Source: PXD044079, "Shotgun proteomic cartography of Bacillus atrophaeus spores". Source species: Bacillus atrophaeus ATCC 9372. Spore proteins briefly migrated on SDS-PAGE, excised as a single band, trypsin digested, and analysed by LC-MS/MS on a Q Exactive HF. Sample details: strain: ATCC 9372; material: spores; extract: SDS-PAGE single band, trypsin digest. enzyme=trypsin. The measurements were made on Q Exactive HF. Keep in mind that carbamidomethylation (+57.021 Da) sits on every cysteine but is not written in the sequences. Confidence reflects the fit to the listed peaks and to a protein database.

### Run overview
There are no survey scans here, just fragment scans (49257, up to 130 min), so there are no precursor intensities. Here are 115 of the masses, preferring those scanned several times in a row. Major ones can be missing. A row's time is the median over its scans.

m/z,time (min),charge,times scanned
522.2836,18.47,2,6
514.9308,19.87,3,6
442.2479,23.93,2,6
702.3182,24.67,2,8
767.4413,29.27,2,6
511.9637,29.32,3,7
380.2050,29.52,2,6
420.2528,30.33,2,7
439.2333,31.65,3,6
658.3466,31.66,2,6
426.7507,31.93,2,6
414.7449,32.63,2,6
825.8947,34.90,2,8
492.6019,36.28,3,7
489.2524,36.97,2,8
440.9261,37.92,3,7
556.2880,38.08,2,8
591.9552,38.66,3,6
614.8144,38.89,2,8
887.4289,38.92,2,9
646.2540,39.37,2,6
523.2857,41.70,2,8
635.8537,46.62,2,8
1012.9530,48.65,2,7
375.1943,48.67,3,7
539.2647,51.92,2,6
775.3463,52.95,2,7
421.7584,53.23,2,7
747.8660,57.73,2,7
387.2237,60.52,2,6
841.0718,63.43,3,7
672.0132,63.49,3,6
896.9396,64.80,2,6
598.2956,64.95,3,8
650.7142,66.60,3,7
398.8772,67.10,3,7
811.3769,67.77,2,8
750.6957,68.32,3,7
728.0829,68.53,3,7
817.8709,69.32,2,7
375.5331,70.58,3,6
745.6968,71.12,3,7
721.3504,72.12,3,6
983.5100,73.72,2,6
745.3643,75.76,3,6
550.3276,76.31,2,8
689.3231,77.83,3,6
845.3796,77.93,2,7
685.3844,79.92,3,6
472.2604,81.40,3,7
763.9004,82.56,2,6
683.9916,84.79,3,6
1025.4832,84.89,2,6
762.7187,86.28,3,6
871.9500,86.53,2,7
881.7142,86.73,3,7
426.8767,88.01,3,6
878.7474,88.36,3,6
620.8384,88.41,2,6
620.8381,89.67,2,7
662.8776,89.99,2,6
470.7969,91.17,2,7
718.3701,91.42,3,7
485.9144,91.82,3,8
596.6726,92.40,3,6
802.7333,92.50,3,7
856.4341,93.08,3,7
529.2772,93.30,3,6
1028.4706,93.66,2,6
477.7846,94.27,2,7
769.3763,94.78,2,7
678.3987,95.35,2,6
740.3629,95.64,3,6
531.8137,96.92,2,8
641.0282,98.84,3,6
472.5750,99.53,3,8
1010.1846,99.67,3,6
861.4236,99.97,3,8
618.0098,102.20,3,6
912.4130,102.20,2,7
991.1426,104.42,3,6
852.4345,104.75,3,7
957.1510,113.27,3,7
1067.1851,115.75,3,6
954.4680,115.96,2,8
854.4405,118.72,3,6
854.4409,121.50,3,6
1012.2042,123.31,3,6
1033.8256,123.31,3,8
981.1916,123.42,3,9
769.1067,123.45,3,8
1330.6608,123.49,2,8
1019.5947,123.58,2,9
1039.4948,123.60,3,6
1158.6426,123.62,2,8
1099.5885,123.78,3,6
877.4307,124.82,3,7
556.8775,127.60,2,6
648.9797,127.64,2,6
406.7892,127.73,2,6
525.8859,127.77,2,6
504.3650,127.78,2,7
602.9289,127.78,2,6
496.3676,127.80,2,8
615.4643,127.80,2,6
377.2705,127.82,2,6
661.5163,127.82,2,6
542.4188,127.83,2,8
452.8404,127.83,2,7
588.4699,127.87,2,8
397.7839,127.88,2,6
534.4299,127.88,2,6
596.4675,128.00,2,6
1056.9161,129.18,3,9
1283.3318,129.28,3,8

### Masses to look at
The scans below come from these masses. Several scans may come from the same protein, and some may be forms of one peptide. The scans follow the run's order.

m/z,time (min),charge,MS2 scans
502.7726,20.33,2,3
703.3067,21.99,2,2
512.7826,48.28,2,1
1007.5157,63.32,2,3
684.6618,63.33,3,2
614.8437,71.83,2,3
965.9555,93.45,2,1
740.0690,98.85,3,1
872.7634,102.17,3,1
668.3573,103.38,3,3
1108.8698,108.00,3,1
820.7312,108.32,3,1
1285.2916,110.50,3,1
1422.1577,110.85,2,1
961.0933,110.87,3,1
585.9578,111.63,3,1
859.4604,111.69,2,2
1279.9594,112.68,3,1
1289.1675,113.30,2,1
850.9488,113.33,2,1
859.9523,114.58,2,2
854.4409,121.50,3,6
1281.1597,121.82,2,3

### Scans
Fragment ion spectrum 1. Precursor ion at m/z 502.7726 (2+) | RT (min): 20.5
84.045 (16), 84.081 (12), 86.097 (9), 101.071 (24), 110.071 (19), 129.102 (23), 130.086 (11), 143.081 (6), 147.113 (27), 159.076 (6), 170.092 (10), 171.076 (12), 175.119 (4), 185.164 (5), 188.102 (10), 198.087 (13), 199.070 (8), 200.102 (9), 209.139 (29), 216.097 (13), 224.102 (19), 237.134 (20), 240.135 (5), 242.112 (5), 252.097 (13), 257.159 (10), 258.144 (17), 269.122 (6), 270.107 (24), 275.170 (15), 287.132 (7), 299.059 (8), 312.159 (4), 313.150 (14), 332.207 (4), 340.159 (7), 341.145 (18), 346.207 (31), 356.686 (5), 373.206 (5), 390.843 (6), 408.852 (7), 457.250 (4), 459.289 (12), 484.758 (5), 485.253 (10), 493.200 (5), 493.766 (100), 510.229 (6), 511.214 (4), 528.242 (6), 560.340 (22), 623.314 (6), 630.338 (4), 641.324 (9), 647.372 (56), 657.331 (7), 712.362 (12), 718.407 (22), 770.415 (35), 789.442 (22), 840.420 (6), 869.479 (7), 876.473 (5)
Labelled peaks:
m/z 147.113: y1 +K
m/z 275.170: y2 +Q
m/z 346.207: y3 +A
m/z 459.289: y4 +I
m/z 560.340: y5 +T
m/z 647.372: y6 +S
m/z 718.407: y7 +A
m/z 789.442: y8 +A
m/z 876.473: y9 +S
m/z 216.097: b2 +QS
m/z 287.132: b3 +A
m/z 129.102: y1-H2O
m/z 130.086: y1-NH3
m/z 257.159: y2-H2O
m/z 258.144: y2-NH3
m/z 630.338: y6-NH3
m/z 198.087: b2-H2O
m/z 199.070: b2-NH3
m/z 269.122: b3-H2O
m/z 270.107: b3-NH3
m/z 340.159: b4-H2O
m/z 341.145: b4-NH3
m/z 528.242: b6-H2O
m/z 641.324: b7-H2O
m/z 712.362: b8-H2O
m/z 840.420: b9-H2O
m/z 101.071: a1
m/z 188.102: a2
m/z 493.766: p-H2O++
m/z 143.081: internal AA
m/z 159.076: internal SA
m/z 200.102: internal AQ
m/z 373.206: internal ASTI
m/z 84.045: imm(Q-NH3)
m/z 84.081: imm(K-NH3)
m/z 86.097: imm(L/I)
Best match: QSAASTIAQK (confidence 0.99)

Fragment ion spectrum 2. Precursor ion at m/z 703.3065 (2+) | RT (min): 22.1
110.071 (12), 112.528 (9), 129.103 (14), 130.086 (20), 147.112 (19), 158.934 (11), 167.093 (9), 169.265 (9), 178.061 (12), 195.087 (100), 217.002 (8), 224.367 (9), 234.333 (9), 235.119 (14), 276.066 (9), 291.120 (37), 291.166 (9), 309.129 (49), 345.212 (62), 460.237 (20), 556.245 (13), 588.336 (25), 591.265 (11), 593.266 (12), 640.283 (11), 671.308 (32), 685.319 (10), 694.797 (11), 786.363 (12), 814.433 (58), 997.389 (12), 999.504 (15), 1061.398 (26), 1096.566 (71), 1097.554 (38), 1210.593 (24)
Labelled peaks:
m/z 147.112: y1 +K
m/z 345.212: y3 +PT
m/z 460.237: y4 +D
m/z 593.266: y11++
m/z 556.245: b5
m/z 1061.398: b10
m/z 129.103: y1-H2O
m/z 130.086: y1-NH3
m/z 685.319: y7-H2O
m/z 786.363: y8-CH4SO
m/z 671.308: p-CH4SO++
m/z 694.797: p-NH3++
m/z 110.071: imm(H)
Best match: YGPHTM[+15.9949]AGDDPTK (confidence 0.90)
Another precursor seems to contribute: GHNPGQPEPLSGSK, 2+, precursor 702.85. Ions: b2 195.087, y3 291.166, b3 309.129, y6 588.336, b6 591.265, y8 814.433, y10 999.504, y11 1096.566

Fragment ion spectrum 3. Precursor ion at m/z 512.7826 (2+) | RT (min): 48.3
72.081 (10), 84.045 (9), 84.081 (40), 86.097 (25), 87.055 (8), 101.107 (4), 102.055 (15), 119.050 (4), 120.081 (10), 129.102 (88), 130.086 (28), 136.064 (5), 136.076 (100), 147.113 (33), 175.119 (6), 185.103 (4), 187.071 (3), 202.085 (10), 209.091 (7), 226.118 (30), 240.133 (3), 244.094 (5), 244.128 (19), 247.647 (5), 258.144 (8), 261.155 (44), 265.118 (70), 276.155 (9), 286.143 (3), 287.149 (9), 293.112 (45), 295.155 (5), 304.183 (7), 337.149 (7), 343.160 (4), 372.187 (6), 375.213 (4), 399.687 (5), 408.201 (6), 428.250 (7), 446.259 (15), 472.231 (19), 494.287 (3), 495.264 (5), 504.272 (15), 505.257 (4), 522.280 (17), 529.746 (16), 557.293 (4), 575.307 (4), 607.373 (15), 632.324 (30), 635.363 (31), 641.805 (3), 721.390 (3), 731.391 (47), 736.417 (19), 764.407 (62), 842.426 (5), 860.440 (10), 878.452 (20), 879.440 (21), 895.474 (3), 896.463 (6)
Labelled peaks:
m/z 147.113: y1 +K
m/z 261.155: y2 +N
m/z 721.390: y6
m/z 375.213: b3 +FRA
m/z 522.280: b4 +F
m/z 635.363: b5 +L
m/z 764.407: b6 +E
m/z 878.452: b7 +N
m/z 129.102: y1-H2O
m/z 130.086: y1-NH3
m/z 244.128: y2-NH3
m/z 372.187: y3-H2O
m/z 287.149: b2-NH3
m/z 505.257: b4-NH3
m/z 860.440: b7-H2O
m/z 494.287: a4
m/z 607.373: a5
m/z 736.417: a6
m/z 504.272: p-NH3++
m/z 84.045: imm(E-H2O)
m/z 84.081: imm(K-NH3)
m/z 86.097: imm(L/I)
m/z 87.055: imm(N)
m/z 101.107: imm(K)
m/z 102.055: imm(E)
m/z 120.081: imm(F)
Best match: FRAFLENK (confidence 0.99)

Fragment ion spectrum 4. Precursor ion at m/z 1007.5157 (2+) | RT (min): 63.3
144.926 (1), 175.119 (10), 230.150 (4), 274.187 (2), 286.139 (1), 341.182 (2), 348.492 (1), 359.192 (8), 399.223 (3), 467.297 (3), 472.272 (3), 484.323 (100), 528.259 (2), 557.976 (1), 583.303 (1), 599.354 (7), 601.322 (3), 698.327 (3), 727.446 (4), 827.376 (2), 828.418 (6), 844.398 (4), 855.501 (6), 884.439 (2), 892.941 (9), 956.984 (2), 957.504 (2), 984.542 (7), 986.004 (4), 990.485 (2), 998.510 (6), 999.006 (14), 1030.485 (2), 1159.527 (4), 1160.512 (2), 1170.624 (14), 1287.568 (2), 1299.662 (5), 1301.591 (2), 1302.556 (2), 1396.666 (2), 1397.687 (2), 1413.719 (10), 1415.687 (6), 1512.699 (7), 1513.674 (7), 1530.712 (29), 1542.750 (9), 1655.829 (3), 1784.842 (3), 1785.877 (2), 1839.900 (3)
Labelled peaks:
m/z 175.119: y1 +R
m/z 274.187: y2 +V
m/z 484.323: y4 +PL
m/z 599.354: y5 +D
m/z 727.446: y6 +K
m/z 855.501: y7 +Q
m/z 984.542: y8 +E
m/z 1170.624: y9 +W
m/z 1299.662: y10 +E
m/z 1413.719: y11 +N
m/z 1542.750: y12 +E
m/z 1655.829: y13 +I
m/z 828.418: y13++
m/z 892.941: y14++ +E
m/z 956.984: y15++ +K
m/z 230.150: b2 +TK
m/z 359.192: b3 +E
m/z 472.272: b4 +I
m/z 601.322: b5 +E
m/z 844.398: b7 +NE
m/z 1030.485: b8 +W
m/z 1159.527: b9 +E
m/z 1287.568: b10 +Q
m/z 1415.687: b11 +K
m/z 1530.712: b12 +D
m/z 1839.900: b15 +PLV
m/z 467.297: y4-NH3
m/z 1396.666: y11-NH3
m/z 884.439: y14-NH3++
m/z 341.182: b3-H2O
m/z 583.303: b5-H2O
m/z 698.327: b6-NH3
m/z 827.376: b7-NH3
m/z 1397.687: b11-H2O
m/z 1512.699: b12-H2O
m/z 1513.674: b12-NH3
m/z 998.510: p-H2O++
m/z 999.006: p-NH3++
Best match: TKEIENEWEQKDPLVR (confidence 0.99)

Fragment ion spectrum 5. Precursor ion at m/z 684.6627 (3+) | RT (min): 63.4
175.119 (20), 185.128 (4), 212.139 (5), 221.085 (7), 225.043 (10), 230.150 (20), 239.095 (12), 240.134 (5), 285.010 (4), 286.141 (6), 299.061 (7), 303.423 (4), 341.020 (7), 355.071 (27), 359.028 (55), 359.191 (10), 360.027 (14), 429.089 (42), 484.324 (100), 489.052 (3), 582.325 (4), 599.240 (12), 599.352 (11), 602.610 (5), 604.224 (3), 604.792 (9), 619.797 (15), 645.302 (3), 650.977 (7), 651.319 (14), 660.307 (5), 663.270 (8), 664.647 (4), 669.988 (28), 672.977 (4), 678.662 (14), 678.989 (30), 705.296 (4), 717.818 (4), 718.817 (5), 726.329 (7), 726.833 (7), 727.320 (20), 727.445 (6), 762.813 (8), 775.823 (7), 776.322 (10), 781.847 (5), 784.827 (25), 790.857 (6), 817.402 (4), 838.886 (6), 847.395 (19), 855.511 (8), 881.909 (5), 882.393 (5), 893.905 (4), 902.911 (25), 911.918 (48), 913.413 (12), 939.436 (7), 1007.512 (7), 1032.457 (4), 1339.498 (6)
Compared with scan 4, the neutral mass is about 37.95 Da heavier. Shared peaks include that scan's b2, b3, y1, y4, y5, y6 and y7. Shifted by that mass, divided by the ion's charge: that scan's y13++ to 847.395, y14++ to 911.918.
Labelled peaks:
m/z 175.119: y1 +R
m/z 484.324: y4 +PLV
m/z 599.352: y5 +D
m/z 727.445: y6 +K
m/z 855.511: y7 +Q
m/z 604.792: y9++ +WE[+37.9469]
m/z 726.329: y11++ +NE
m/z 790.857: y12++ +E
m/z 847.395: y13++ +I
m/z 911.918: y14++ +E
m/z 650.977: y15+++ +K
m/z 230.150: b2 +TK
m/z 359.191: b3 +E
m/z 599.240: b9++
m/z 663.270: b10++ +Q
m/z 727.320: b11++ +K
m/z 784.827: b12++ +D
m/z 939.436: b15++ +PLV
m/z 582.325: y5-NH3
m/z 660.307: y10-H2O++
m/z 717.818: y11-NH3++
m/z 781.847: y12-H2O++
m/z 838.886: y13-NH3++
m/z 902.911: y14-H2O++
m/z 212.139: b2-H2O
m/z 775.823: b12-H2O++
m/z 776.322: b12-NH3++
m/z 678.662: p-H2O+++
m/z 678.989: p-NH3+++
m/z 726.833: y11++ M+1
Best match: TKEIENEWEQKDPLVR, carrying a calcium ion in place of two protons (+37.947 Da) at an undetermined site (confidence 0.90)

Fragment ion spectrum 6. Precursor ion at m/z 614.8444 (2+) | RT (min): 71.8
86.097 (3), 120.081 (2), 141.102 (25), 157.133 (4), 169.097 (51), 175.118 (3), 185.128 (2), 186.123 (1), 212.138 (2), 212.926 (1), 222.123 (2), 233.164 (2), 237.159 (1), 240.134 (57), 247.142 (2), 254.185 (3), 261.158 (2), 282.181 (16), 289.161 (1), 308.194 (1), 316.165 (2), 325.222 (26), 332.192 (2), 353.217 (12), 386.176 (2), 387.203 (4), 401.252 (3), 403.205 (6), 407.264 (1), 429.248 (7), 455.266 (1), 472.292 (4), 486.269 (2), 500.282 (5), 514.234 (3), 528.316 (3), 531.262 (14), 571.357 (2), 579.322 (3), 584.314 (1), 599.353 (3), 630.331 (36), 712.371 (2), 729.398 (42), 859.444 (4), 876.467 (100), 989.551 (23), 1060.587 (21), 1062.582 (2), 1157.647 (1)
Labelled peaks:
m/z 175.118: y1 +R
m/z 289.161: y2 +N
m/z 403.205: y3 +N
m/z 531.262: y4 +Q
m/z 630.331: y5 +V
m/z 729.398: y6 +V
m/z 876.467: y7 +F
m/z 989.551: y8 +I
m/z 1060.587: y9 +A
m/z 1157.647: y10 +P
m/z 579.322: y10++
m/z 169.097: b2 +AP
m/z 240.134: b3 +A
m/z 353.217: b4 +I
m/z 500.282: b5 +F
m/z 599.353: b6 +V
m/z 386.176: y3-NH3
m/z 514.234: y4-NH3
m/z 712.371: y6-NH3
m/z 859.444: y7-NH3
m/z 222.123: b3-H2O
m/z 141.102: a2
m/z 212.138: a3
m/z 325.222: a4
m/z 472.292: a5
m/z 571.357: a6
m/z 157.133: internal AI-CO
m/z 185.128: internal AI
m/z 233.164: internal IF-CO
m/z 247.142: internal FV
m/z 261.158: internal IF
m/z 282.181: internal PAI
m/z 429.248: internal PAIF
m/z 528.316: internal PAIFV
m/z 86.097: imm(L/I)
m/z 120.081: imm(F)
Best match: APAIFVVQNNR (confidence 0.99)

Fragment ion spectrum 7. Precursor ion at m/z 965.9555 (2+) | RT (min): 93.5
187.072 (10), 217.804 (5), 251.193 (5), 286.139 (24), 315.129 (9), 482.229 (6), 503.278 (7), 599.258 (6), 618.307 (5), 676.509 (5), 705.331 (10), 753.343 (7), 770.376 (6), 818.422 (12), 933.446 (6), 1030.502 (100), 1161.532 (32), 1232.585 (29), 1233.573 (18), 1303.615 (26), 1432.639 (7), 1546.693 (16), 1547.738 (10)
Labelled peaks:
m/z 503.278: y4
m/z 618.307: y5 +D
m/z 705.331: y6 +S
m/z 818.422: y7 +L
m/z 933.446: y8 +D
m/z 1030.502: y9 +P
m/z 1161.532: y10 +M
m/z 1232.585: y11 +A
m/z 1303.615: y12 +A
m/z 1432.639: y13 +E
m/z 1546.693: y14 +N
m/z 187.072: b2 +GE
m/z 286.139: b3 +V
m/z 770.376: b8
m/z 482.229: b5-NH3
m/z 753.343: b8-NH3
m/z 315.129: internal NEA
Best match: GEVVNEAAMPDLSDDQLK (confidence 0.99)

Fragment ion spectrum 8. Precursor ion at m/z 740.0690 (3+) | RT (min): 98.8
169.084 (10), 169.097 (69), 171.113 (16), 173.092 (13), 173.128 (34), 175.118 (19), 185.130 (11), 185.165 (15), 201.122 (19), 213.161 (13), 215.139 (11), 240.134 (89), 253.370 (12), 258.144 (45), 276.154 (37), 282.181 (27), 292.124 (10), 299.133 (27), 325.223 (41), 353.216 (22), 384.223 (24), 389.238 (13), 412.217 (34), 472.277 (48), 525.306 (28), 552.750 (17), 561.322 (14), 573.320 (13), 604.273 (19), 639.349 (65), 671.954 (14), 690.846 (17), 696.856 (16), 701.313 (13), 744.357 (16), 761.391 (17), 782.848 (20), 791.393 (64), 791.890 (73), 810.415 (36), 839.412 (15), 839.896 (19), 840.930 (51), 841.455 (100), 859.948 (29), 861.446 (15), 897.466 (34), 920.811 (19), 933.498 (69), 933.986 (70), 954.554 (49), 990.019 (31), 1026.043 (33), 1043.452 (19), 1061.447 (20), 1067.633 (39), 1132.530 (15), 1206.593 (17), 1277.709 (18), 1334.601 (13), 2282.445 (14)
Relative to scan 6, the neutral mass is about 989.51 Da heavier. Recurring here: scan 6's b2, b3 and b4.
Labelled peaks:
m/z 276.154: y2 +EK
m/z 472.277: y4 +PV
m/z 573.320: y5 +T
m/z 1277.709: y11
m/z 639.349: y11++
m/z 696.856: y12++ +N[+0.9840]
m/z 810.415: y14++ +VQ
m/z 859.948: y15++ +V
m/z 933.498: y16++ +F
m/z 990.019: y17++ +I
m/z 169.097: b2 +AP
m/z 240.134: b3 +A
m/z 353.216: b4 +I
m/z 258.144: y2-H2O
m/z 325.223: a4
m/z 282.181: internal PAI
Best match: APAIFVVQN[+0.9840]NRYAISTPVEK (confidence 0.85); APAIFVVQNN[+0.9840]RYAISTPVEK (confidence 0.10)

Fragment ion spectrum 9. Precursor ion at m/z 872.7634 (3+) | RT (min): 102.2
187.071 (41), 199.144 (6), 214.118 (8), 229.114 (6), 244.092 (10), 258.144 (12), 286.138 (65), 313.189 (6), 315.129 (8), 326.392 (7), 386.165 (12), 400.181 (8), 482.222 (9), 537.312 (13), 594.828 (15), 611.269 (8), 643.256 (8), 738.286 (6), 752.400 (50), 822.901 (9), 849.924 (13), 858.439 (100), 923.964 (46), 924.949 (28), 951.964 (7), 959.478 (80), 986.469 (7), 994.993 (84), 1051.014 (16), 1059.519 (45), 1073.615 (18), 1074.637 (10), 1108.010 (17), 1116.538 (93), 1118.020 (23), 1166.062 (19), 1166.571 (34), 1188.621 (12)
Labelled peaks:
m/z 1073.615: y8
m/z 537.312: y8++
m/z 594.828: y9++ +D
m/z 752.400: y12++ +LSD
m/z 858.439: y14++ +PD
m/z 923.964: y15++ +M
m/z 959.478: y16++ +A
m/z 994.993: y17++ +A
m/z 1059.519: y18++ +E
m/z 1116.538: y19++ +N
m/z 1166.062: y20++ +V
m/z 187.071: b2 +GE
m/z 286.138: b3 +V
m/z 849.924: y14-NH3++
m/z 986.469: y17-NH3++
m/z 1051.014: y18-NH3++
m/z 1108.010: y19-NH3++
m/z 482.222: b5-NH3
m/z 611.269: b6-NH3
m/z 258.144: a3
m/z 199.144: internal VV
m/z 214.118: internal VN
m/z 244.092: internal NE
m/z 315.129: internal NEA
m/z 386.165: internal NEAA
m/z 643.256: internal PDLSDD
m/z 1166.571: y20++ M+1
Best match: GEVVNEAAMPDLSDDQLKELMRR (confidence 0.99)

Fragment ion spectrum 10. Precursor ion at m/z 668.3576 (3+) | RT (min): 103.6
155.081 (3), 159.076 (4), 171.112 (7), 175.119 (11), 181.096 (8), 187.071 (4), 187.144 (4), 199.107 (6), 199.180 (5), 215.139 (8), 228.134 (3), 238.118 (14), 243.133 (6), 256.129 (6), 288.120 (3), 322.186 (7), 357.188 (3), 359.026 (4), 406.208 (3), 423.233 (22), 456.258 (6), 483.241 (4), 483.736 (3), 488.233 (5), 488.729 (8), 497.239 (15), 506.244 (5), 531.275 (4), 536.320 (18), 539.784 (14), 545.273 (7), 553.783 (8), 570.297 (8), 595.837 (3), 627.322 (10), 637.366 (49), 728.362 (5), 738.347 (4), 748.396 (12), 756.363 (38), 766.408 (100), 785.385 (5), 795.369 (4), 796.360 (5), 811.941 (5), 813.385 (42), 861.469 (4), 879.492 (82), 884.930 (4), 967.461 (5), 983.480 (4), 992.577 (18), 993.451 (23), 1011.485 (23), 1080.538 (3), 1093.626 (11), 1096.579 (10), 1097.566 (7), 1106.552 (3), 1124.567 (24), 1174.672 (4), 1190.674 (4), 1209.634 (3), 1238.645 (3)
Labelled peaks:
m/z 175.119: y1 +R
m/z 322.186: y2 +F
m/z 423.233: y3 +T
m/z 536.320: y4 +L
m/z 637.366: y5 +T
m/z 766.408: y6 +E
m/z 879.492: y7 +I
m/z 992.577: y8 +L
m/z 1093.626: y9 +T
m/z 1190.674: y10 +P
m/z 595.837: y10++
m/z 357.188: b3 +ERA
m/z 456.258: b4 +V
m/z 570.297: b5 +N
m/z 627.322: b6 +G
m/z 756.363: b7 +E
m/z 813.385: b8 +G
m/z 1011.485: b10 +PT
m/z 506.244: b10++
m/z 1124.567: b11 +L
m/z 406.208: y3-NH3
m/z 748.396: y6-H2O
m/z 738.347: b7-H2O
m/z 795.369: b8-H2O
m/z 796.360: b8-NH3
m/z 497.239: b10-H2O++
m/z 1106.552: b11-H2O
m/z 553.783: b11-H2O++
m/z 785.385: a8
m/z 1096.579: a11
m/z 155.081: internal GP
m/z 159.076: internal GE-CO
m/z 171.112: internal AV
m/z 181.096: internal PT-H2O
m/z 187.071: internal GE
m/z 187.144: internal TL-CO
m/z 199.107: internal PT
m/z 215.139: internal TL
m/z 238.118: internal GPT-H2O
m/z 243.133: internal IE
m/z 256.129: internal GPT
Best match: ERAVNGEGPTLIETLTFR (confidence 0.99)

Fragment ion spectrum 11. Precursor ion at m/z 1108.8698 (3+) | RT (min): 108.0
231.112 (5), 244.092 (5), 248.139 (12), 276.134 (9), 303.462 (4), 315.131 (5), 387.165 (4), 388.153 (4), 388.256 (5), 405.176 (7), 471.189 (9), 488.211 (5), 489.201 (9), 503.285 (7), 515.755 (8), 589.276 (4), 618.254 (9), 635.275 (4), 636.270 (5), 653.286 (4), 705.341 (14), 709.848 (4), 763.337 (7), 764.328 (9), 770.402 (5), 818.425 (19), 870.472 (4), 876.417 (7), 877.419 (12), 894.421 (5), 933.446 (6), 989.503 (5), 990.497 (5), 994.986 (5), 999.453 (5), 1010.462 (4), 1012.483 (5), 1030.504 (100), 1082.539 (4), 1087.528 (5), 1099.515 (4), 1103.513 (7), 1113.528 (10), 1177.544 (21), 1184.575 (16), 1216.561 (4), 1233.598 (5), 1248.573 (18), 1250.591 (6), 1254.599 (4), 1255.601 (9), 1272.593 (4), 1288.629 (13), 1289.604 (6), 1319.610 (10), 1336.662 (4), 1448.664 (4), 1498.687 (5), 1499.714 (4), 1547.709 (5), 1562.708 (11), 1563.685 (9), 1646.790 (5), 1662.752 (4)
Relative to scan 7, the neutral mass is about 1393.69 Da heavier. Shared peaks include that scan's y4, y6, y7, y8 and y9.
Labelled peaks:
m/z 388.256: y3 +QLK
m/z 503.285: y4 +D
m/z 705.341: y6 +SD
m/z 818.425: y7 +L
m/z 933.446: y8 +D
m/z 1030.504: y9 +P
m/z 515.755: y9++
m/z 1177.544: y10 +M[+15.9949]
m/z 589.276: y10++
m/z 1248.573: y11 +A
m/z 1319.610: y12 +A
m/z 1448.664: y13 +E
m/z 1562.708: y14 +N
m/z 1336.662: y24++
m/z 276.134: b2 +QF
m/z 405.176: b3 +E
m/z 653.286: b5 +TF
m/z 894.421: b7 +QI
m/z 1250.591: b10 +LNE
m/z 1012.483: y9-H2O
m/z 1184.575: y11-CH4SO
m/z 387.165: b3-H2O
m/z 388.153: b3-NH3
m/z 488.211: b4-H2O
m/z 489.201: b4-NH3
m/z 635.275: b5-H2O
m/z 636.270: b5-NH3
m/z 763.337: b6-H2O
m/z 764.328: b6-NH3
m/z 876.417: b7-H2O
m/z 877.419: b7-NH3
m/z 989.503: b8-H2O
m/z 990.497: b8-NH3
m/z 1233.598: b10-NH3
m/z 709.848: b12-NH3++
m/z 1547.709: b13-NH3
m/z 1646.790: b14-NH3
m/z 994.986: b17-NH3++
m/z 248.139: a2
m/z 1087.528: p-CH4SO+++
m/z 244.092: internal NE
m/z 315.131: internal NEA
Best match: QFETFQILNEKGEVVNEAAM[+15.9949]PDLSDDQLK (confidence 0.99)

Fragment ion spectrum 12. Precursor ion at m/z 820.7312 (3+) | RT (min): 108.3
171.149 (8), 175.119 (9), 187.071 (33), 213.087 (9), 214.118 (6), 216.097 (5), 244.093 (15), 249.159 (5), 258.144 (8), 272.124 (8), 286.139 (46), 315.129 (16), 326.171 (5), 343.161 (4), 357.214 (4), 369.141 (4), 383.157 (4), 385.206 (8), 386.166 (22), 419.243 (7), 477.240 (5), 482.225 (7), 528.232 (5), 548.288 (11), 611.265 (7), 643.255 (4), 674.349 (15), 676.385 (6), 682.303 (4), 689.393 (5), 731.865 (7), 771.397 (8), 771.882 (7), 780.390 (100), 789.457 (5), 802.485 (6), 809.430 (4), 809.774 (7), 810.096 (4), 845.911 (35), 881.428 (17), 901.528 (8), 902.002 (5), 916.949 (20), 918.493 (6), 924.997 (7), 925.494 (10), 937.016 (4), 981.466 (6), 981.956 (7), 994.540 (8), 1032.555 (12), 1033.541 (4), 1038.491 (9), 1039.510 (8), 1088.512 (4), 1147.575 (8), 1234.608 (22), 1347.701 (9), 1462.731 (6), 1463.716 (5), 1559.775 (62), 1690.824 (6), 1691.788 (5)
Compared with scan 9, this peptide measures about 156.10 Da lighter. The peaks in common include that scan's b2 and b3. Moved by the same mass, divided by the ion's charge: that scan's y12++ to 674.349 (y11++ here), y14++ to 780.390 (y13++ here), y15++ to 845.911 (y14++ here), y16++ to 881.428 (y15++ here), y17++ to 916.949 (y16++ here).
Labelled peaks:
m/z 175.119: y1 +R
m/z 419.243: y3 +LM
m/z 548.288: y4 +E
m/z 676.385: y5 +K
m/z 789.457: y6 +L
m/z 1032.555: y8 +DQ
m/z 1147.575: y9 +D
m/z 1234.608: y10 +S
m/z 1347.701: y11 +L
m/z 674.349: y11++
m/z 1462.731: y12 +D
m/z 731.865: y12++
m/z 1559.775: y13 +P
m/z 780.390: y13++
m/z 1690.824: y14 +M
m/z 845.911: y14++
m/z 881.428: y15++ +A
m/z 916.949: y16++ +A
m/z 981.466: y17++ +E
m/z 1038.491: y18++ +N
m/z 187.071: b2 +GE
m/z 286.139: b3 +V
m/z 385.206: b4 +V
m/z 771.882: y13-NH3++
m/z 482.225: b5-NH3
m/z 611.265: b6-NH3
m/z 682.303: b7-NH3
m/z 258.144: a3
m/z 357.214: a4
m/z 213.087: internal PD
m/z 214.118: internal VN
m/z 216.097: internal NE-CO
m/z 244.093: internal NE
m/z 272.124: internal EAA
m/z 315.129: internal NEA
m/z 326.171: internal PDL
m/z 343.161: internal VNE
m/z 386.166: internal NEAA
m/z 528.232: internal PDLSD
m/z 643.255: internal PDLSDD
Best match: GEVVNEAAMPDLSDDQLKELMR (confidence 0.99)

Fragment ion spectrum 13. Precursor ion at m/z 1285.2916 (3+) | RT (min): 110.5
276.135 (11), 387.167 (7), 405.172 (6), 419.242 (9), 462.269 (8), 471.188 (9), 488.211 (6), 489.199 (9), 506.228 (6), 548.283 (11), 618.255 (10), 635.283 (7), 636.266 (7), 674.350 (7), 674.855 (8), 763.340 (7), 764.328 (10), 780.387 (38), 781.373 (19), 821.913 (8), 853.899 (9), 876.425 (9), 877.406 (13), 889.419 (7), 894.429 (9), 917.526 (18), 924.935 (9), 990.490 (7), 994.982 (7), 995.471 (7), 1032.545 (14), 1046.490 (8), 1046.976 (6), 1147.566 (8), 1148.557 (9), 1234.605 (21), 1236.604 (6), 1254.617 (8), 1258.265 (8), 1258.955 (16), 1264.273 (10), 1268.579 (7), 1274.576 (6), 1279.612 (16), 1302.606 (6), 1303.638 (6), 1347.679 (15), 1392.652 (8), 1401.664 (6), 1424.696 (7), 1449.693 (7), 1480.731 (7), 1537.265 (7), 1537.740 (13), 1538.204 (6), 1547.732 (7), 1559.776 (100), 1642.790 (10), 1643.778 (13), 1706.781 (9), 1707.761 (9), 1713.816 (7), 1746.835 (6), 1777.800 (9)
Relative to scan 11, this peptide measures about 529.27 Da heavier. Recurring here: scan 11's b2, b3 and b7. Moved by the same mass: scan 11's y3 to 917.526 (y7 here), y4 to 1032.545 (y8 here), y6 to 1234.605 (y10 here), y7 to 1347.679 (y11 here), y9 to 1559.776 (y13 here).
Labelled peaks:
m/z 419.242: y3 +LMR
m/z 548.283: y4 +E
m/z 917.526: y7 +QLK
m/z 1032.545: y8 +D
m/z 1147.566: y9 +D
m/z 1234.605: y10 +S
m/z 1347.679: y11 +L
m/z 674.350: y11++
m/z 1559.776: y13 +PD
m/z 780.387: y13++
m/z 1706.781: y14 +M[+15.9949]
m/z 853.899: y14++
m/z 889.419: y15++ +A
m/z 924.935: y16++ +A
m/z 1046.490: y18++ +NE
m/z 1480.731: y26++
m/z 1537.265: y27++ +I
m/z 276.135: b2 +QF
m/z 405.172: b3 +E
m/z 506.228: b4 +T
m/z 894.429: b7 +FQI
m/z 387.167: b3-H2O
m/z 488.211: b4-H2O
m/z 489.199: b4-NH3
m/z 635.283: b5-H2O
m/z 636.266: b5-NH3
m/z 763.340: b6-H2O
m/z 764.328: b6-NH3
m/z 876.425: b7-H2O
m/z 877.406: b7-NH3
m/z 990.490: b8-NH3
m/z 1547.732: b13-NH3
m/z 994.982: b17-NH3++
m/z 1279.612: p-NH3+++
m/z 674.855: y11++ M+1
Best match: QFETFQILNEKGEVVNEAAM[+15.9949]PDLSDDQLKELMR (confidence 0.99)

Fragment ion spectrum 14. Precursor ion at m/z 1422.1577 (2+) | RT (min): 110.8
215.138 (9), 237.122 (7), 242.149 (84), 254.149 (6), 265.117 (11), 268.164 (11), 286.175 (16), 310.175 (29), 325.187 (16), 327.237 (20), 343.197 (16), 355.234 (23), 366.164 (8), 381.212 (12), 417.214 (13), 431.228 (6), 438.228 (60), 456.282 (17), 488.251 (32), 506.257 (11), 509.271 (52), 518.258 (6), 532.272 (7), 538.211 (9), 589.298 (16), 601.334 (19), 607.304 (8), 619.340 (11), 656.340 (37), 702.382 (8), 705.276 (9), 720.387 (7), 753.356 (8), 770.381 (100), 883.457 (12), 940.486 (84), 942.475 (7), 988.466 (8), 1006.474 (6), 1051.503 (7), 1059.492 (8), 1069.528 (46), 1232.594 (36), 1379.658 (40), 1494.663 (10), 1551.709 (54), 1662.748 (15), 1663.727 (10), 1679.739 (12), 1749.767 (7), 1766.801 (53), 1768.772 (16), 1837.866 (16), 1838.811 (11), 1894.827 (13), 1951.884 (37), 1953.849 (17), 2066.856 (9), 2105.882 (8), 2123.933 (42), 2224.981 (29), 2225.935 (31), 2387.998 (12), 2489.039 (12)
Labelled peaks:
m/z 310.175: y2 +YK
m/z 381.212: y3 +A
m/z 438.228: y4 +G
m/z 509.271: y5 +A
m/z 656.340: y6 +F
m/z 770.381: y7 +N
m/z 883.457: y8 +I
m/z 940.486: y9 +G
m/z 1069.528: y10 +E
m/z 1232.594: y11 +Y
m/z 1379.658: y12 +F
m/z 1494.663: y13 +D
m/z 1551.709: y14 +G
m/z 1679.739: y15 +Q
m/z 1766.801: y16 +S
m/z 1837.866: y17 +A
m/z 1894.827: y18 +G
m/z 1951.884: y19 +G
m/z 2123.933: y21 +GD
m/z 2224.981: y22 +T
m/z 2387.998: y23 +Y
m/z 242.149: b3 +AVA
m/z 355.234: b4 +I
m/z 456.282: b5 +T
m/z 619.340: b6 +Y
m/z 720.387: b7 +T
m/z 1006.474: b11
m/z 753.356: y7-NH3
m/z 1051.503: y10-H2O
m/z 1662.748: y15-NH3
m/z 1749.767: y16-NH3
m/z 2105.882: y21-H2O
m/z 601.334: b6-H2O
m/z 702.382: b7-H2O
m/z 988.466: b11-H2O
m/z 1059.492: b12-H2O
m/z 327.237: a4
m/z 215.138: internal IT
m/z 237.122: internal TY-CO
m/z 265.117: internal TY
m/z 268.164: internal AIT-H2O
m/z 286.175: internal AIT
m/z 366.164: internal TYT
Best match: AVAITYTGDGGASQGDFYEGINFAGAYK (confidence 0.99)

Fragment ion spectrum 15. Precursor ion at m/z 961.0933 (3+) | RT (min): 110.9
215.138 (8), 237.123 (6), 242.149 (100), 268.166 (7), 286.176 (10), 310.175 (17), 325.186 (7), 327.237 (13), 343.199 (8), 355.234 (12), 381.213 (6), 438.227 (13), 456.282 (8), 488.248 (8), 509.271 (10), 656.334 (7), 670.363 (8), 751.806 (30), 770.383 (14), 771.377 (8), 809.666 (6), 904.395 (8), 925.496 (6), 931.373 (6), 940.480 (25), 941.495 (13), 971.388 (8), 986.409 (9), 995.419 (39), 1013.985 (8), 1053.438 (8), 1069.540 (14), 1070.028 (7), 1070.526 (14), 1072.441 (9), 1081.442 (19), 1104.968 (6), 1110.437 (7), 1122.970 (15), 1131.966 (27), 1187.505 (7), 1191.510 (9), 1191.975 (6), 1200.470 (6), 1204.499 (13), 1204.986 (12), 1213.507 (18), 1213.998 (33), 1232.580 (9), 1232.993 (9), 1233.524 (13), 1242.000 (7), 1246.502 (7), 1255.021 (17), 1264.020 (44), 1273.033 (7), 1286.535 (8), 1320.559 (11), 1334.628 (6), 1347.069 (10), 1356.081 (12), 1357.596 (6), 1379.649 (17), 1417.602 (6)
Against scan 14, this peptide measures about 37.96 Da heavier. The peaks in common include scan 14's y3, y5, y6, y7, y9, y10, y11 and y12.
Labelled peaks:
m/z 310.175: y2 +YK
m/z 381.213: y3 +A
m/z 509.271: y5 +AG
m/z 656.334: y6 +F
m/z 770.383: y7 +N
m/z 940.480: y9 +GI
m/z 1069.540: y10 +E
m/z 1232.580: y11 +Y
m/z 1379.649: y12 +F
m/z 995.419: y19++
m/z 1081.442: y21++ +GD
m/z 1131.966: y22++ +T
m/z 1213.507: y23++ +Y
m/z 1264.020: y24++ +T
m/z 1320.559: y25++ +I
m/z 1356.081: y26++ +A
m/z 904.395: y26+++
m/z 242.149: b3 +AVA
m/z 355.234: b4 +I
m/z 456.282: b5 +T
m/z 986.409: y19-H2O++
m/z 1072.441: y21-H2O++
m/z 1122.970: y22-H2O++
m/z 1204.499: y23-H2O++
m/z 1204.986: y23-NH3++
m/z 1255.021: y24-H2O++
m/z 1347.069: y26-H2O++
m/z 327.237: a4
m/z 215.138: internal IT
m/z 268.166: internal AIT-H2O
m/z 286.176: internal AIT
m/z 1213.998: y23++ M+1
Best match: AVAITYTGDGGASQGDFYEGINFAGAYK, carrying a calcium ion in place of two protons (+37.947 Da) at an undetermined site (confidence 0.90)

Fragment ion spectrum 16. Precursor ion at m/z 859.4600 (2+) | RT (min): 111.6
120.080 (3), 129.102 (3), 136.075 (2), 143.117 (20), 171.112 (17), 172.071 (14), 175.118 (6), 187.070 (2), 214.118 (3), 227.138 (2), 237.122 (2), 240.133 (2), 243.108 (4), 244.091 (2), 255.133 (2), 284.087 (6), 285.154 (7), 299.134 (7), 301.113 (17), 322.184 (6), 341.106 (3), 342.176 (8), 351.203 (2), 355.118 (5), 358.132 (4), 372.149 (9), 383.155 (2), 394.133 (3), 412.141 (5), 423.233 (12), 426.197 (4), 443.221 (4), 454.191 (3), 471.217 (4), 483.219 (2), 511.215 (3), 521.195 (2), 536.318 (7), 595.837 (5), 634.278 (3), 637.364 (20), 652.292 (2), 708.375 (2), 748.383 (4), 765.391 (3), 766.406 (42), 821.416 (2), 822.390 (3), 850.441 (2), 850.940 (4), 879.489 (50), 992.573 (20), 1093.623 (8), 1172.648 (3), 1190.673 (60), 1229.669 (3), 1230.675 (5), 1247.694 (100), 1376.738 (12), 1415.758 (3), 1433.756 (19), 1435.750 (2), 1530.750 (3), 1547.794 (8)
Relative to scan 10, the neutral mass is about 285.15 Da lighter. Shared peaks include that scan's y4, y5, y6, y7, y8, y9, y10 and y10++. Shifted by that mass: that scan's b4 to 171.112 (b2 here), b5 to 285.154 (b3 here), b6 to 342.176 (b4 here), b7 to 471.217 (b5 here).
Labelled peaks:
m/z 175.118: y1 +R
m/z 322.184: y2 +F
m/z 423.233: y3 +T
m/z 536.318: y4 +L
m/z 637.364: y5 +T
m/z 766.406: y6 +E
m/z 879.489: y7 +I
m/z 992.573: y8 +L
m/z 1093.623: y9 +T
m/z 1190.673: y10 +P
m/z 595.837: y10++
m/z 1247.694: y11 +G
m/z 1376.738: y12 +E
m/z 1433.756: y13 +G
m/z 1547.794: y14 +N
m/z 171.112: b2 +AV
m/z 285.154: b3 +N
m/z 342.176: b4 +G
m/z 471.217: b5 +E
m/z 1230.675: y11-NH3
m/z 1415.758: y13-H2O
m/z 708.375: y13-H2O++
m/z 765.391: y14-H2O++
m/z 454.191: b5-NH3
m/z 511.215: b6-NH3
m/z 821.416: b9-H2O
m/z 822.390: b9-NH3
m/z 143.117: a2
m/z 443.221: a5
m/z 850.940: p-NH3++
m/z 172.071: internal NG
m/z 187.070: internal GE
m/z 214.118: internal VN
m/z 244.091: internal GEG
m/z 301.113: internal NGE
m/z 358.132: internal NGEG
m/z 120.080: imm(F)
Best match: AVNGEGPTLIETLTFR (confidence 0.99)

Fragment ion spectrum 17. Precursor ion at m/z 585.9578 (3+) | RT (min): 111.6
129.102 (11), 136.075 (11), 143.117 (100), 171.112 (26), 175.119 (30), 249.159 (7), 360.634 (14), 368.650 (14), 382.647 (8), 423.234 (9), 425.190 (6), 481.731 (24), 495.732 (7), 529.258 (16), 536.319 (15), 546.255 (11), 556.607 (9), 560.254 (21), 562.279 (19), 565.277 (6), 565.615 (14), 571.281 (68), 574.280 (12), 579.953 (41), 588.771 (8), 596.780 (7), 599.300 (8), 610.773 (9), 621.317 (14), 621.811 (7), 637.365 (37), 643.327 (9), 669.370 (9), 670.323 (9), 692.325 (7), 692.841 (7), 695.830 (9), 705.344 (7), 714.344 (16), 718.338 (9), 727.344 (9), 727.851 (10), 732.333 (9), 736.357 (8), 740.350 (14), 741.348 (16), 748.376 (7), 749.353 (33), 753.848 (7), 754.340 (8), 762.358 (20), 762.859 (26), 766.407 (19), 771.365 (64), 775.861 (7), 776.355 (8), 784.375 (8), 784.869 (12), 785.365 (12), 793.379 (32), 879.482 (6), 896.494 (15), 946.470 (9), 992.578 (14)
Against scan 16, this peptide measures about 37.95 Da heavier. Recurring here: scan 16's b2, y1, y3, y4, y5, y6 and y8.
Labelled peaks:
m/z 175.119: y1 +R
m/z 423.234: y3 +TF
m/z 536.319: y4 +L
m/z 637.365: y5 +T
m/z 766.407: y6 +E
m/z 992.578: y8 +LI
m/z 736.357: y13++
m/z 793.379: y14++ +N
m/z 529.258: y14+++
m/z 562.279: y15+++ +V
m/z 171.112: b2 +AV
m/z 784.375: y14-H2O++
m/z 784.869: y14-NH3++
m/z 143.117: a2
m/z 579.953: p-H2O+++
m/z 785.365: y14-NH3++ M+1
Best match: AVNGEGPTLIETLTFR, carrying a calcium ion in place of two protons (+37.947 Da) at an undetermined site (confidence 0.90)

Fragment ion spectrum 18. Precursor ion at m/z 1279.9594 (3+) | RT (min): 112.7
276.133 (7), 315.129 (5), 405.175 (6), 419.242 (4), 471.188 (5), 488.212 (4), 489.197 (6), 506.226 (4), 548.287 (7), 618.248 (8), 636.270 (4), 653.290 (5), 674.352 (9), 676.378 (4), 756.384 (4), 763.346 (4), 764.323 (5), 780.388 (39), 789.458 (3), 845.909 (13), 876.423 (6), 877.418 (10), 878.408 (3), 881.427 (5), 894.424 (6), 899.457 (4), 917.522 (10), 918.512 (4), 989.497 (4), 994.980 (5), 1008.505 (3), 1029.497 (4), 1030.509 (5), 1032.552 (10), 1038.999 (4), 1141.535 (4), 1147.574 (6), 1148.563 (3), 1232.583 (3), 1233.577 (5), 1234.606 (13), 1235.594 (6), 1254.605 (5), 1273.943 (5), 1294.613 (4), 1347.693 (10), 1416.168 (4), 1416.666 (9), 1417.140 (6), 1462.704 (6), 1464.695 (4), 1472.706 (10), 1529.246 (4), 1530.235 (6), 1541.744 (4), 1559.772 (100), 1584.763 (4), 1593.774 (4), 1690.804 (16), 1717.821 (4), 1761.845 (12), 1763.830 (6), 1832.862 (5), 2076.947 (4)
Compared with scan 13, this peptide measures about 16.00 Da lighter. Shared peaks include that scan's y7, y8, y9, y10, y11, y11++, y13 and y13++. Moved by the same mass, divided by the ion's charge: scan 13's y14 to 1690.804, y14++ to 845.909, y15++ to 881.427, y26++ to 1472.706, y27++ to 1529.246.
Labelled peaks:
m/z 419.242: y3 +LMR
m/z 548.287: y4 +E
m/z 676.378: y5 +K
m/z 789.458: y6 +L
m/z 917.522: y7 +Q
m/z 1032.552: y8 +D
m/z 1147.574: y9 +D
m/z 1234.606: y10 +S
m/z 1347.693: y11 +L
m/z 674.352: y11++
m/z 1462.704: y12 +D
m/z 1559.772: y13 +P
m/z 780.388: y13++
m/z 1690.804: y14 +M
m/z 845.909: y14++
m/z 1761.845: y15 +A
m/z 881.427: y15++
m/z 1832.862: y16 +A
m/z 1294.613: y23++
m/z 1416.168: y25++ +NE
m/z 1472.706: y26++ +L
m/z 1529.246: y27++ +I
m/z 276.133: b2 +QF
m/z 405.175: b3 +E
m/z 506.226: b4 +T
m/z 653.290: b5 +F
m/z 894.424: b7 +QI
m/z 1038.999: b18++
m/z 1541.744: y13-H2O
m/z 1029.497: y18-H2O++
m/z 1584.763: y28-NH3++
m/z 488.212: b4-H2O
m/z 489.197: b4-NH3
m/z 636.270: b5-NH3
m/z 763.346: b6-H2O
m/z 764.323: b6-NH3
m/z 876.423: b7-H2O
m/z 877.418: b7-NH3
m/z 989.497: b8-H2O
m/z 1232.583: b10-H2O
m/z 1233.577: b10-NH3
m/z 994.980: b17-NH3++
m/z 1030.509: b18-NH3++
m/z 1273.943: p-H2O+++
m/z 315.129: internal NEA
m/z 1416.666: y25++ M+1
Best match: QFETFQILNEKGEVVNEAAMPDLSDDQLKELMR (confidence 0.99)

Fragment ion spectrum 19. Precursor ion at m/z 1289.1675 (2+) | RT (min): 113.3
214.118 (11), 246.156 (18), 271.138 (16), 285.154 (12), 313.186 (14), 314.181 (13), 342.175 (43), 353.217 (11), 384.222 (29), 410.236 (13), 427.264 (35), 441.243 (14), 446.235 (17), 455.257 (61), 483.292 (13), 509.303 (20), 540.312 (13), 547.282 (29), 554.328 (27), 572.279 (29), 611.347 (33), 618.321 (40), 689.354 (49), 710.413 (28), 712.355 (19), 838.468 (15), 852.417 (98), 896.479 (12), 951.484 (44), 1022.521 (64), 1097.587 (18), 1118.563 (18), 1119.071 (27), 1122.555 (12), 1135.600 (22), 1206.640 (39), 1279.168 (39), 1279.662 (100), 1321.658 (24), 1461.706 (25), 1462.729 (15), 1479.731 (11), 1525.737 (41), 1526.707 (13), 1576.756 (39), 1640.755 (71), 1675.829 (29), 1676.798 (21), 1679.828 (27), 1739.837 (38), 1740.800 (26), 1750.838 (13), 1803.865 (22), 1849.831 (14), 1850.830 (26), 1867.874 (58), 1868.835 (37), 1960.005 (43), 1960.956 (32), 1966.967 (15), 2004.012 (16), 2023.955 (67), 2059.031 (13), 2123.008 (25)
Labelled peaks:
m/z 246.156: y2 +AR
m/z 446.235: y4 +AE
m/z 547.282: y5 +T
m/z 618.321: y6 +A
m/z 689.354: y7 +A
m/z 852.417: y8 +Y
m/z 951.484: y9 +V
m/z 1022.521: y10 +A
m/z 1135.600: y11 +L
m/z 1206.640: y12 +A
m/z 1321.658: y13 +D
m/z 1525.737: y15 +GM[+15.9949]
m/z 1640.755: y16 +D
m/z 1739.837: y17 +V
m/z 1867.874: y18 +Q
m/z 1966.967: y19 +V
m/z 2023.955: y20 +G
m/z 2123.008: y21 +V
m/z 1118.563: y22++ +I
m/z 214.118: b3 +AAA
m/z 285.154: b4 +A
m/z 342.175: b5 +G
m/z 455.257: b6 +I
m/z 554.328: b7 +V
m/z 611.347: b8 +G
m/z 710.413: b9 +V
m/z 838.468: b10 +Q
m/z 1960.005: b21
m/z 1576.756: y16-CH4SO
m/z 1675.829: y17-CH4SO
m/z 1849.831: y18-H2O
m/z 1850.830: y18-NH3
m/z 2059.031: y21-CH4SO
m/z 314.181: a5
m/z 427.264: a6
m/z 271.138: internal AAAG
m/z 313.186: internal AAGI
m/z 384.222: internal VGVQ
m/z 1119.071: y22++ M+1
Best match: AAAAGIVGVQVDGM[+15.9949]DALAVYAATAEAR (confidence 0.90)

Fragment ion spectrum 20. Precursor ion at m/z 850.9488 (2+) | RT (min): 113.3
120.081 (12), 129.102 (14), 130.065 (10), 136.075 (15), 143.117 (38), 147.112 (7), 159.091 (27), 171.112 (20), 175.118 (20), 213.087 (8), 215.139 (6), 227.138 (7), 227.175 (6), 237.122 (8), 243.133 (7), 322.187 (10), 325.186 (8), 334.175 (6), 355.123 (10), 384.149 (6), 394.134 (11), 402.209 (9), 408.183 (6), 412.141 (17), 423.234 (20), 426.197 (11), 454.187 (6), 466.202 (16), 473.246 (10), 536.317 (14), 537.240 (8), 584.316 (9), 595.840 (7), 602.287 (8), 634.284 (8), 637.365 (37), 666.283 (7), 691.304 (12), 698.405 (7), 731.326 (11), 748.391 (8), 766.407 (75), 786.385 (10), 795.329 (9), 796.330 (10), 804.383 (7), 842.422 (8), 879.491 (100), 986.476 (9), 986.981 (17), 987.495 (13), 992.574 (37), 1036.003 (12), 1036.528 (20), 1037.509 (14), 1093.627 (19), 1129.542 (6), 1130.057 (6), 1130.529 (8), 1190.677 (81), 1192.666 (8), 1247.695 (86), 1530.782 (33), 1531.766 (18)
Compared with scan 16, the neutral mass is about 17.02 Da lighter. The peaks in common include that scan's y5, y6, y7, y8, y9, y10, y10++ and y11. Shifted by that mass: scan 16's b5 to 454.187, y14 to 1530.782.
Labelled peaks:
m/z 175.118: y1 +R
m/z 322.187: y2 +F
m/z 423.234: y3 +T
m/z 536.317: y4 +L
m/z 637.365: y5 +T
m/z 766.407: y6 +E
m/z 879.491: y7 +I
m/z 992.574: y8 +L
m/z 1093.627: y9 +T
m/z 1190.677: y10 +P
m/z 595.840: y10++
m/z 1247.695: y11 +G
m/z 1530.782: y14 +N[-17.0265]GE
m/z 171.112: b2 +AV
m/z 454.187: b5 +N[-17.0265]GE
m/z 748.391: y6-H2O
m/z 691.304: b8-H2O
m/z 804.383: b9-H2O
m/z 143.117: a2
m/z 426.197: a5
m/z 215.139: internal TL
m/z 227.175: internal LI
m/z 243.133: internal IE
m/z 120.081: imm(F)
Best match: AVN[-17.0265]GEGPTLIETLTFR (confidence 0.70)

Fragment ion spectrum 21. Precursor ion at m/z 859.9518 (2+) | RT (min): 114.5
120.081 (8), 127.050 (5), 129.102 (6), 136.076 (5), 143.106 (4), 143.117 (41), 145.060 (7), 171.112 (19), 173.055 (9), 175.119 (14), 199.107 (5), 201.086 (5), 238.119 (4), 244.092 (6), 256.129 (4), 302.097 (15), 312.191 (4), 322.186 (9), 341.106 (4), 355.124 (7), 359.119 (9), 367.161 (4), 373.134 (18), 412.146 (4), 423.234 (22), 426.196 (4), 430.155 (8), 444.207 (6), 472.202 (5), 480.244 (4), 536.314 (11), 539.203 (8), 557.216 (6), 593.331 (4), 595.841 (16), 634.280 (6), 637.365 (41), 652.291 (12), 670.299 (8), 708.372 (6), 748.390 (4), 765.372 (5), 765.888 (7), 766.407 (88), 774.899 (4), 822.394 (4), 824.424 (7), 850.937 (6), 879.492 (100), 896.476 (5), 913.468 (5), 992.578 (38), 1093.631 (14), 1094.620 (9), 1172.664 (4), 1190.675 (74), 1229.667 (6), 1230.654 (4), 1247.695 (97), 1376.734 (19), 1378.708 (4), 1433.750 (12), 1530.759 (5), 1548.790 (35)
Relative to scan 16, the neutral mass is about 0.98 Da heavier. Recurring here: that scan's y7, y8, y9, y10, y10++, y11, y12 and y13. Moved by the same mass: scan 16's b5 to 472.202, y14 to 1548.790.
Labelled peaks:
m/z 175.119: y1 +R
m/z 322.186: y2 +F
m/z 423.234: y3 +T
m/z 536.314: y4 +L
m/z 637.365: y5 +T
m/z 766.407: y6 +E
m/z 879.492: y7 +I
m/z 992.578: y8 +L
m/z 1093.631: y9 +T
m/z 1190.675: y10 +P
m/z 595.841: y10++
m/z 1247.695: y11 +G
m/z 1376.734: y12 +E
m/z 1433.750: y13 +G
m/z 1548.790: y14 +N[+0.9840]
m/z 774.899: y14++
m/z 824.424: y15++ +V
m/z 171.112: b2 +AV
m/z 472.202: b5 +N[+0.9840]GE
m/z 748.390: y6-H2O
m/z 1172.664: y10-H2O
m/z 708.372: y13-H2O++
m/z 765.888: y14-H2O++
m/z 822.394: b9-H2O
m/z 143.117: a2
m/z 444.207: a5
m/z 850.937: p-H2O++
m/z 145.060: internal N[+0.9840]G-CO
m/z 173.055: internal N[+0.9840]G
m/z 199.107: internal PT
m/z 238.119: internal GPT-H2O
m/z 244.092: internal GEG
m/z 256.129: internal GPT
m/z 302.097: internal N[+0.9840]GE
m/z 312.191: internal PTL
m/z 359.119: internal N[+0.9840]GEG
m/z 120.081: imm(F)
Best match: AVN[+0.9840]GEGPTLIETLTFR (confidence 0.99)

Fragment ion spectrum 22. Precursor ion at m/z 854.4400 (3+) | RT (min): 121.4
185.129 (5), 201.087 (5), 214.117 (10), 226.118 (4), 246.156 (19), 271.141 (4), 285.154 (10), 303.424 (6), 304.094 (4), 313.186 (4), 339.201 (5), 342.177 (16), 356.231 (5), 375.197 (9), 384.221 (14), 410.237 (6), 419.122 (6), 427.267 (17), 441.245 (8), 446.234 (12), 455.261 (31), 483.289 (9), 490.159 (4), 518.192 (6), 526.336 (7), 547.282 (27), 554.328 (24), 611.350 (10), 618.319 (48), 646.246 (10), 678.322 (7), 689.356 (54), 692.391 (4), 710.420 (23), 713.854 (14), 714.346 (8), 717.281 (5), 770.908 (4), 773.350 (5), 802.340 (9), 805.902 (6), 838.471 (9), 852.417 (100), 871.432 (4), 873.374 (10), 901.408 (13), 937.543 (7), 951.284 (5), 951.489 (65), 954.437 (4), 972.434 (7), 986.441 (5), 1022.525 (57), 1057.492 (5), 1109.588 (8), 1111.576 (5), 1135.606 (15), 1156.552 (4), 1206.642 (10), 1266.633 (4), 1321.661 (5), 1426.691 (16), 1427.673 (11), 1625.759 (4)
Relative to scan 19, the neutral mass is about 16.02 Da lighter. Recurring here: scan 19's y6, y7, y8, y9, y10, y11, y12 and y13.
Labelled peaks:
m/z 246.156: y2 +AR
m/z 375.197: y3 +E
m/z 446.234: y4 +A
m/z 547.282: y5 +T
m/z 618.319: y6 +A
m/z 689.356: y7 +A
m/z 852.417: y8 +Y
m/z 951.489: y9 +V
m/z 1022.525: y10 +A
m/z 1135.606: y11 +L
m/z 1206.642: y12 +A
m/z 1321.661: y13 +D
m/z 214.117: b3 +AAA
m/z 285.154: b4 +A
m/z 342.177: b5 +G
m/z 455.261: b6 +I
m/z 554.328: b7 +V
m/z 611.350: b8 +G
m/z 710.420: b9 +V
m/z 838.471: b10 +Q
m/z 937.543: b11 +V
m/z 1109.588: b13 +DG
m/z 1426.691: b16 +MDA
m/z 427.267: a6
m/z 526.336: a7
m/z 185.129: internal AL
m/z 201.087: internal AE
m/z 271.141: internal AAAG
m/z 304.094: internal DGM
m/z 313.186: internal AAGI
m/z 384.221: internal VGVQ
m/z 419.122: internal DGMD
Best match: AAAAGIVGVQVDGMDALAVYAATAEAR (confidence 0.99)

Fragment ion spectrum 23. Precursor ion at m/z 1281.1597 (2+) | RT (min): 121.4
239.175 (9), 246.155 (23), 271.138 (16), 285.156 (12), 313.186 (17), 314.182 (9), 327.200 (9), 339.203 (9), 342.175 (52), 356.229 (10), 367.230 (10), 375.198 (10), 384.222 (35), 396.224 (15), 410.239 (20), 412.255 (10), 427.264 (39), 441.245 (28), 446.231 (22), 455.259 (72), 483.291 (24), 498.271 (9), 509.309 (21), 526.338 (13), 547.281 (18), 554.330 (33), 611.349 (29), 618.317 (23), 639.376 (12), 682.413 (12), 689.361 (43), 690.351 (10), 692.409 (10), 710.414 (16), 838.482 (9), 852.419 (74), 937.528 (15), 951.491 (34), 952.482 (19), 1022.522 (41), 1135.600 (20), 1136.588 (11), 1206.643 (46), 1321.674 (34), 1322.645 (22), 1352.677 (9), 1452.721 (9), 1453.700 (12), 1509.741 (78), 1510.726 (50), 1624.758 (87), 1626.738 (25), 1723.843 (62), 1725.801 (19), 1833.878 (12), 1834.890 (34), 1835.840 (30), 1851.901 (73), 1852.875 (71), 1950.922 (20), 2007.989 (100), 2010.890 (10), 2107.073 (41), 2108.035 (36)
Same neutral mass as scan 22, in a different charge state and at about the same time. Shared peaks include that scan's y6, y7, y8, y9, y10, y11, y12 and y13.
Labelled peaks:
m/z 246.155: y2 +AR
m/z 375.198: y3 +E
m/z 446.231: y4 +A
m/z 547.281: y5 +T
m/z 618.317: y6 +A
m/z 689.361: y7 +A
m/z 852.419: y8 +Y
m/z 951.491: y9 +V
m/z 1022.522: y10 +A
m/z 1135.600: y11 +L
m/z 1206.643: y12 +A
m/z 1321.674: y13 +D
m/z 1452.721: y14 +M
m/z 1509.741: y15 +G
m/z 1624.758: y16 +D
m/z 1723.843: y17 +V
m/z 1851.901: y18 +Q
m/z 1950.922: y19 +V
m/z 2007.989: y20 +G
m/z 2107.073: y21 +V
m/z 285.156: b4
m/z 342.175: b5 +G
m/z 455.259: b6 +I
m/z 554.330: b7 +V
m/z 611.349: b8 +G
m/z 710.414: b9 +V
m/z 838.482: b10 +Q
m/z 937.528: b11 +V
m/z 1833.878: y18-H2O
m/z 1834.890: y18-NH3
m/z 692.409: b9-H2O
m/z 314.182: a5
m/z 427.264: a6
m/z 271.138: internal AAAG
m/z 313.186: internal AAGI
m/z 327.200: internal VQV
m/z 384.222: internal VGVQ
Best match: AAAAGIVGVQVDGMDALAVYAATAEAR (confidence 0.99)

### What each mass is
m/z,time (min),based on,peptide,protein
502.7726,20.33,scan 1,QSAASTIAQK,Pyruvate dehydrogenase E1 component subunit alpha (A0ABN3Z841)
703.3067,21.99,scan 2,YGPHTM[+15.9949]AGDDPTK,Pyruvate dehydrogenase E1 component subunit alpha (A0ABN3Z841)
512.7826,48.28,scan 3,FRAFLENK,Pyruvate dehydrogenase E1 component subunit alpha (A0ABN3Z841)
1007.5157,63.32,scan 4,TKEIENEWEQKDPLVR,Pyruvate dehydrogenase E1 component subunit alpha (A0ABN3Z841)
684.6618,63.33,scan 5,TKEIENEWEQKDPLVR with a calcium ion in place of two protons (+37.947 Da) (unlocalised),Pyruvate dehydrogenase E1 component subunit alpha (A0ABN3Z841)
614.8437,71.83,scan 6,APAIFVVQNNR,Pyruvate dehydrogenase E1 component subunit alpha (A0ABN3Z841)
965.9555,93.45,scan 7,GEVVNEAAMPDLSDDQLK,Pyruvate dehydrogenase E1 component subunit alpha (A0ABN3Z841)
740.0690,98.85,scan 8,APAIFVVQN[+0.9840]NRYAISTPVEK (site uncertain),Pyruvate dehydrogenase E1 component subunit alpha (A0ABN3Z841)
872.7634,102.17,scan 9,GEVVNEAAMPDLSDDQLKELMRR,Pyruvate dehydrogenase E1 component subunit alpha (A0ABN3Z841)
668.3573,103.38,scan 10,ERAVNGEGPTLIETLTFR,Pyruvate dehydrogenase E1 component subunit alpha (A0ABN3Z841)
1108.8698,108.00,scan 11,QFETFQILNEKGEVVNEAAM[+15.9949]PDLSDDQLK,Pyruvate dehydrogenase E1 component subunit alpha (A0ABN3Z841)
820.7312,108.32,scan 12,GEVVNEAAMPDLSDDQLKELMR,Pyruvate dehydrogenase E1 component subunit alpha (A0ABN3Z841)
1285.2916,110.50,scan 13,QFETFQILNEKGEVVNEAAM[+15.9949]PDLSDDQLKELMR,Pyruvate dehydrogenase E1 component subunit alpha (A0ABN3Z841)
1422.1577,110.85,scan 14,AVAITYTGDGGASQGDFYEGINFAGAYK,Pyruvate dehydrogenase E1 component subunit alpha (A0ABN3Z841)
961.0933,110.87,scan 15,"AVAITYTGDGGASQGDFYEGINFAGAYK and a calcium ion in place of two protons (+37.947 Da), position not fixed by the fragments",Pyruvate dehydrogenase E1 component subunit alpha (A0ABN3Z841)
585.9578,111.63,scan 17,"AVNGEGPTLIETLTFR plus a calcium ion in place of two protons (+37.947 Da), site not determined",Pyruvate dehydrogenase E1 component subunit alpha (A0ABN3Z841)
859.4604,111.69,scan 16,AVNGEGPTLIETLTFR,Pyruvate dehydrogenase E1 component subunit alpha (A0ABN3Z841)
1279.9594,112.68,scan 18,QFETFQILNEKGEVVNEAAMPDLSDDQLKELMR,Pyruvate dehydrogenase E1 component subunit alpha (A0ABN3Z841)
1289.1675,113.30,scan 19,AAAAGIVGVQVDGM[+15.9949]DALAVYAATAEAR,Pyruvate dehydrogenase E1 component subunit alpha (A0ABN3Z841)
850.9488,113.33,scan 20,AVN[-17.0265]GEGPTLIETLTFR (uncertain),"Pyruvate dehydrogenase E1 component subunit alpha (A0ABN3Z841), if the peptide is right"
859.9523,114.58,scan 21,AVN[+0.9840]GEGPTLIETLTFR,Pyruvate dehydrogenase E1 component subunit alpha (A0ABN3Z841)
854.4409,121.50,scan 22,AAAAGIVGVQVDGMDALAVYAATAEAR,Pyruvate dehydrogenase E1 component subunit alpha (A0ABN3Z841)
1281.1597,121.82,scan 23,AAAAGIVGVQVDGMDALAVYAATAEAR,Pyruvate dehydrogenase E1 component subunit alpha (A0ABN3Z841)

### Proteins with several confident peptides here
- Scans 1, 2, 3, 4, 5, 6, 7, 8, 9, 10, 11, 12, 13, 14, 15, 16, 17, 18, 19, 21, 22 and 23: 15 peptides of Pyruvate dehydrogenase E1 component subunit alpha (BATR1942_05060, A0ABN3Z841). These scans cover residues 22-55, 168-283 and 286-309 of its 371 residues. Scan 20 may belong here too.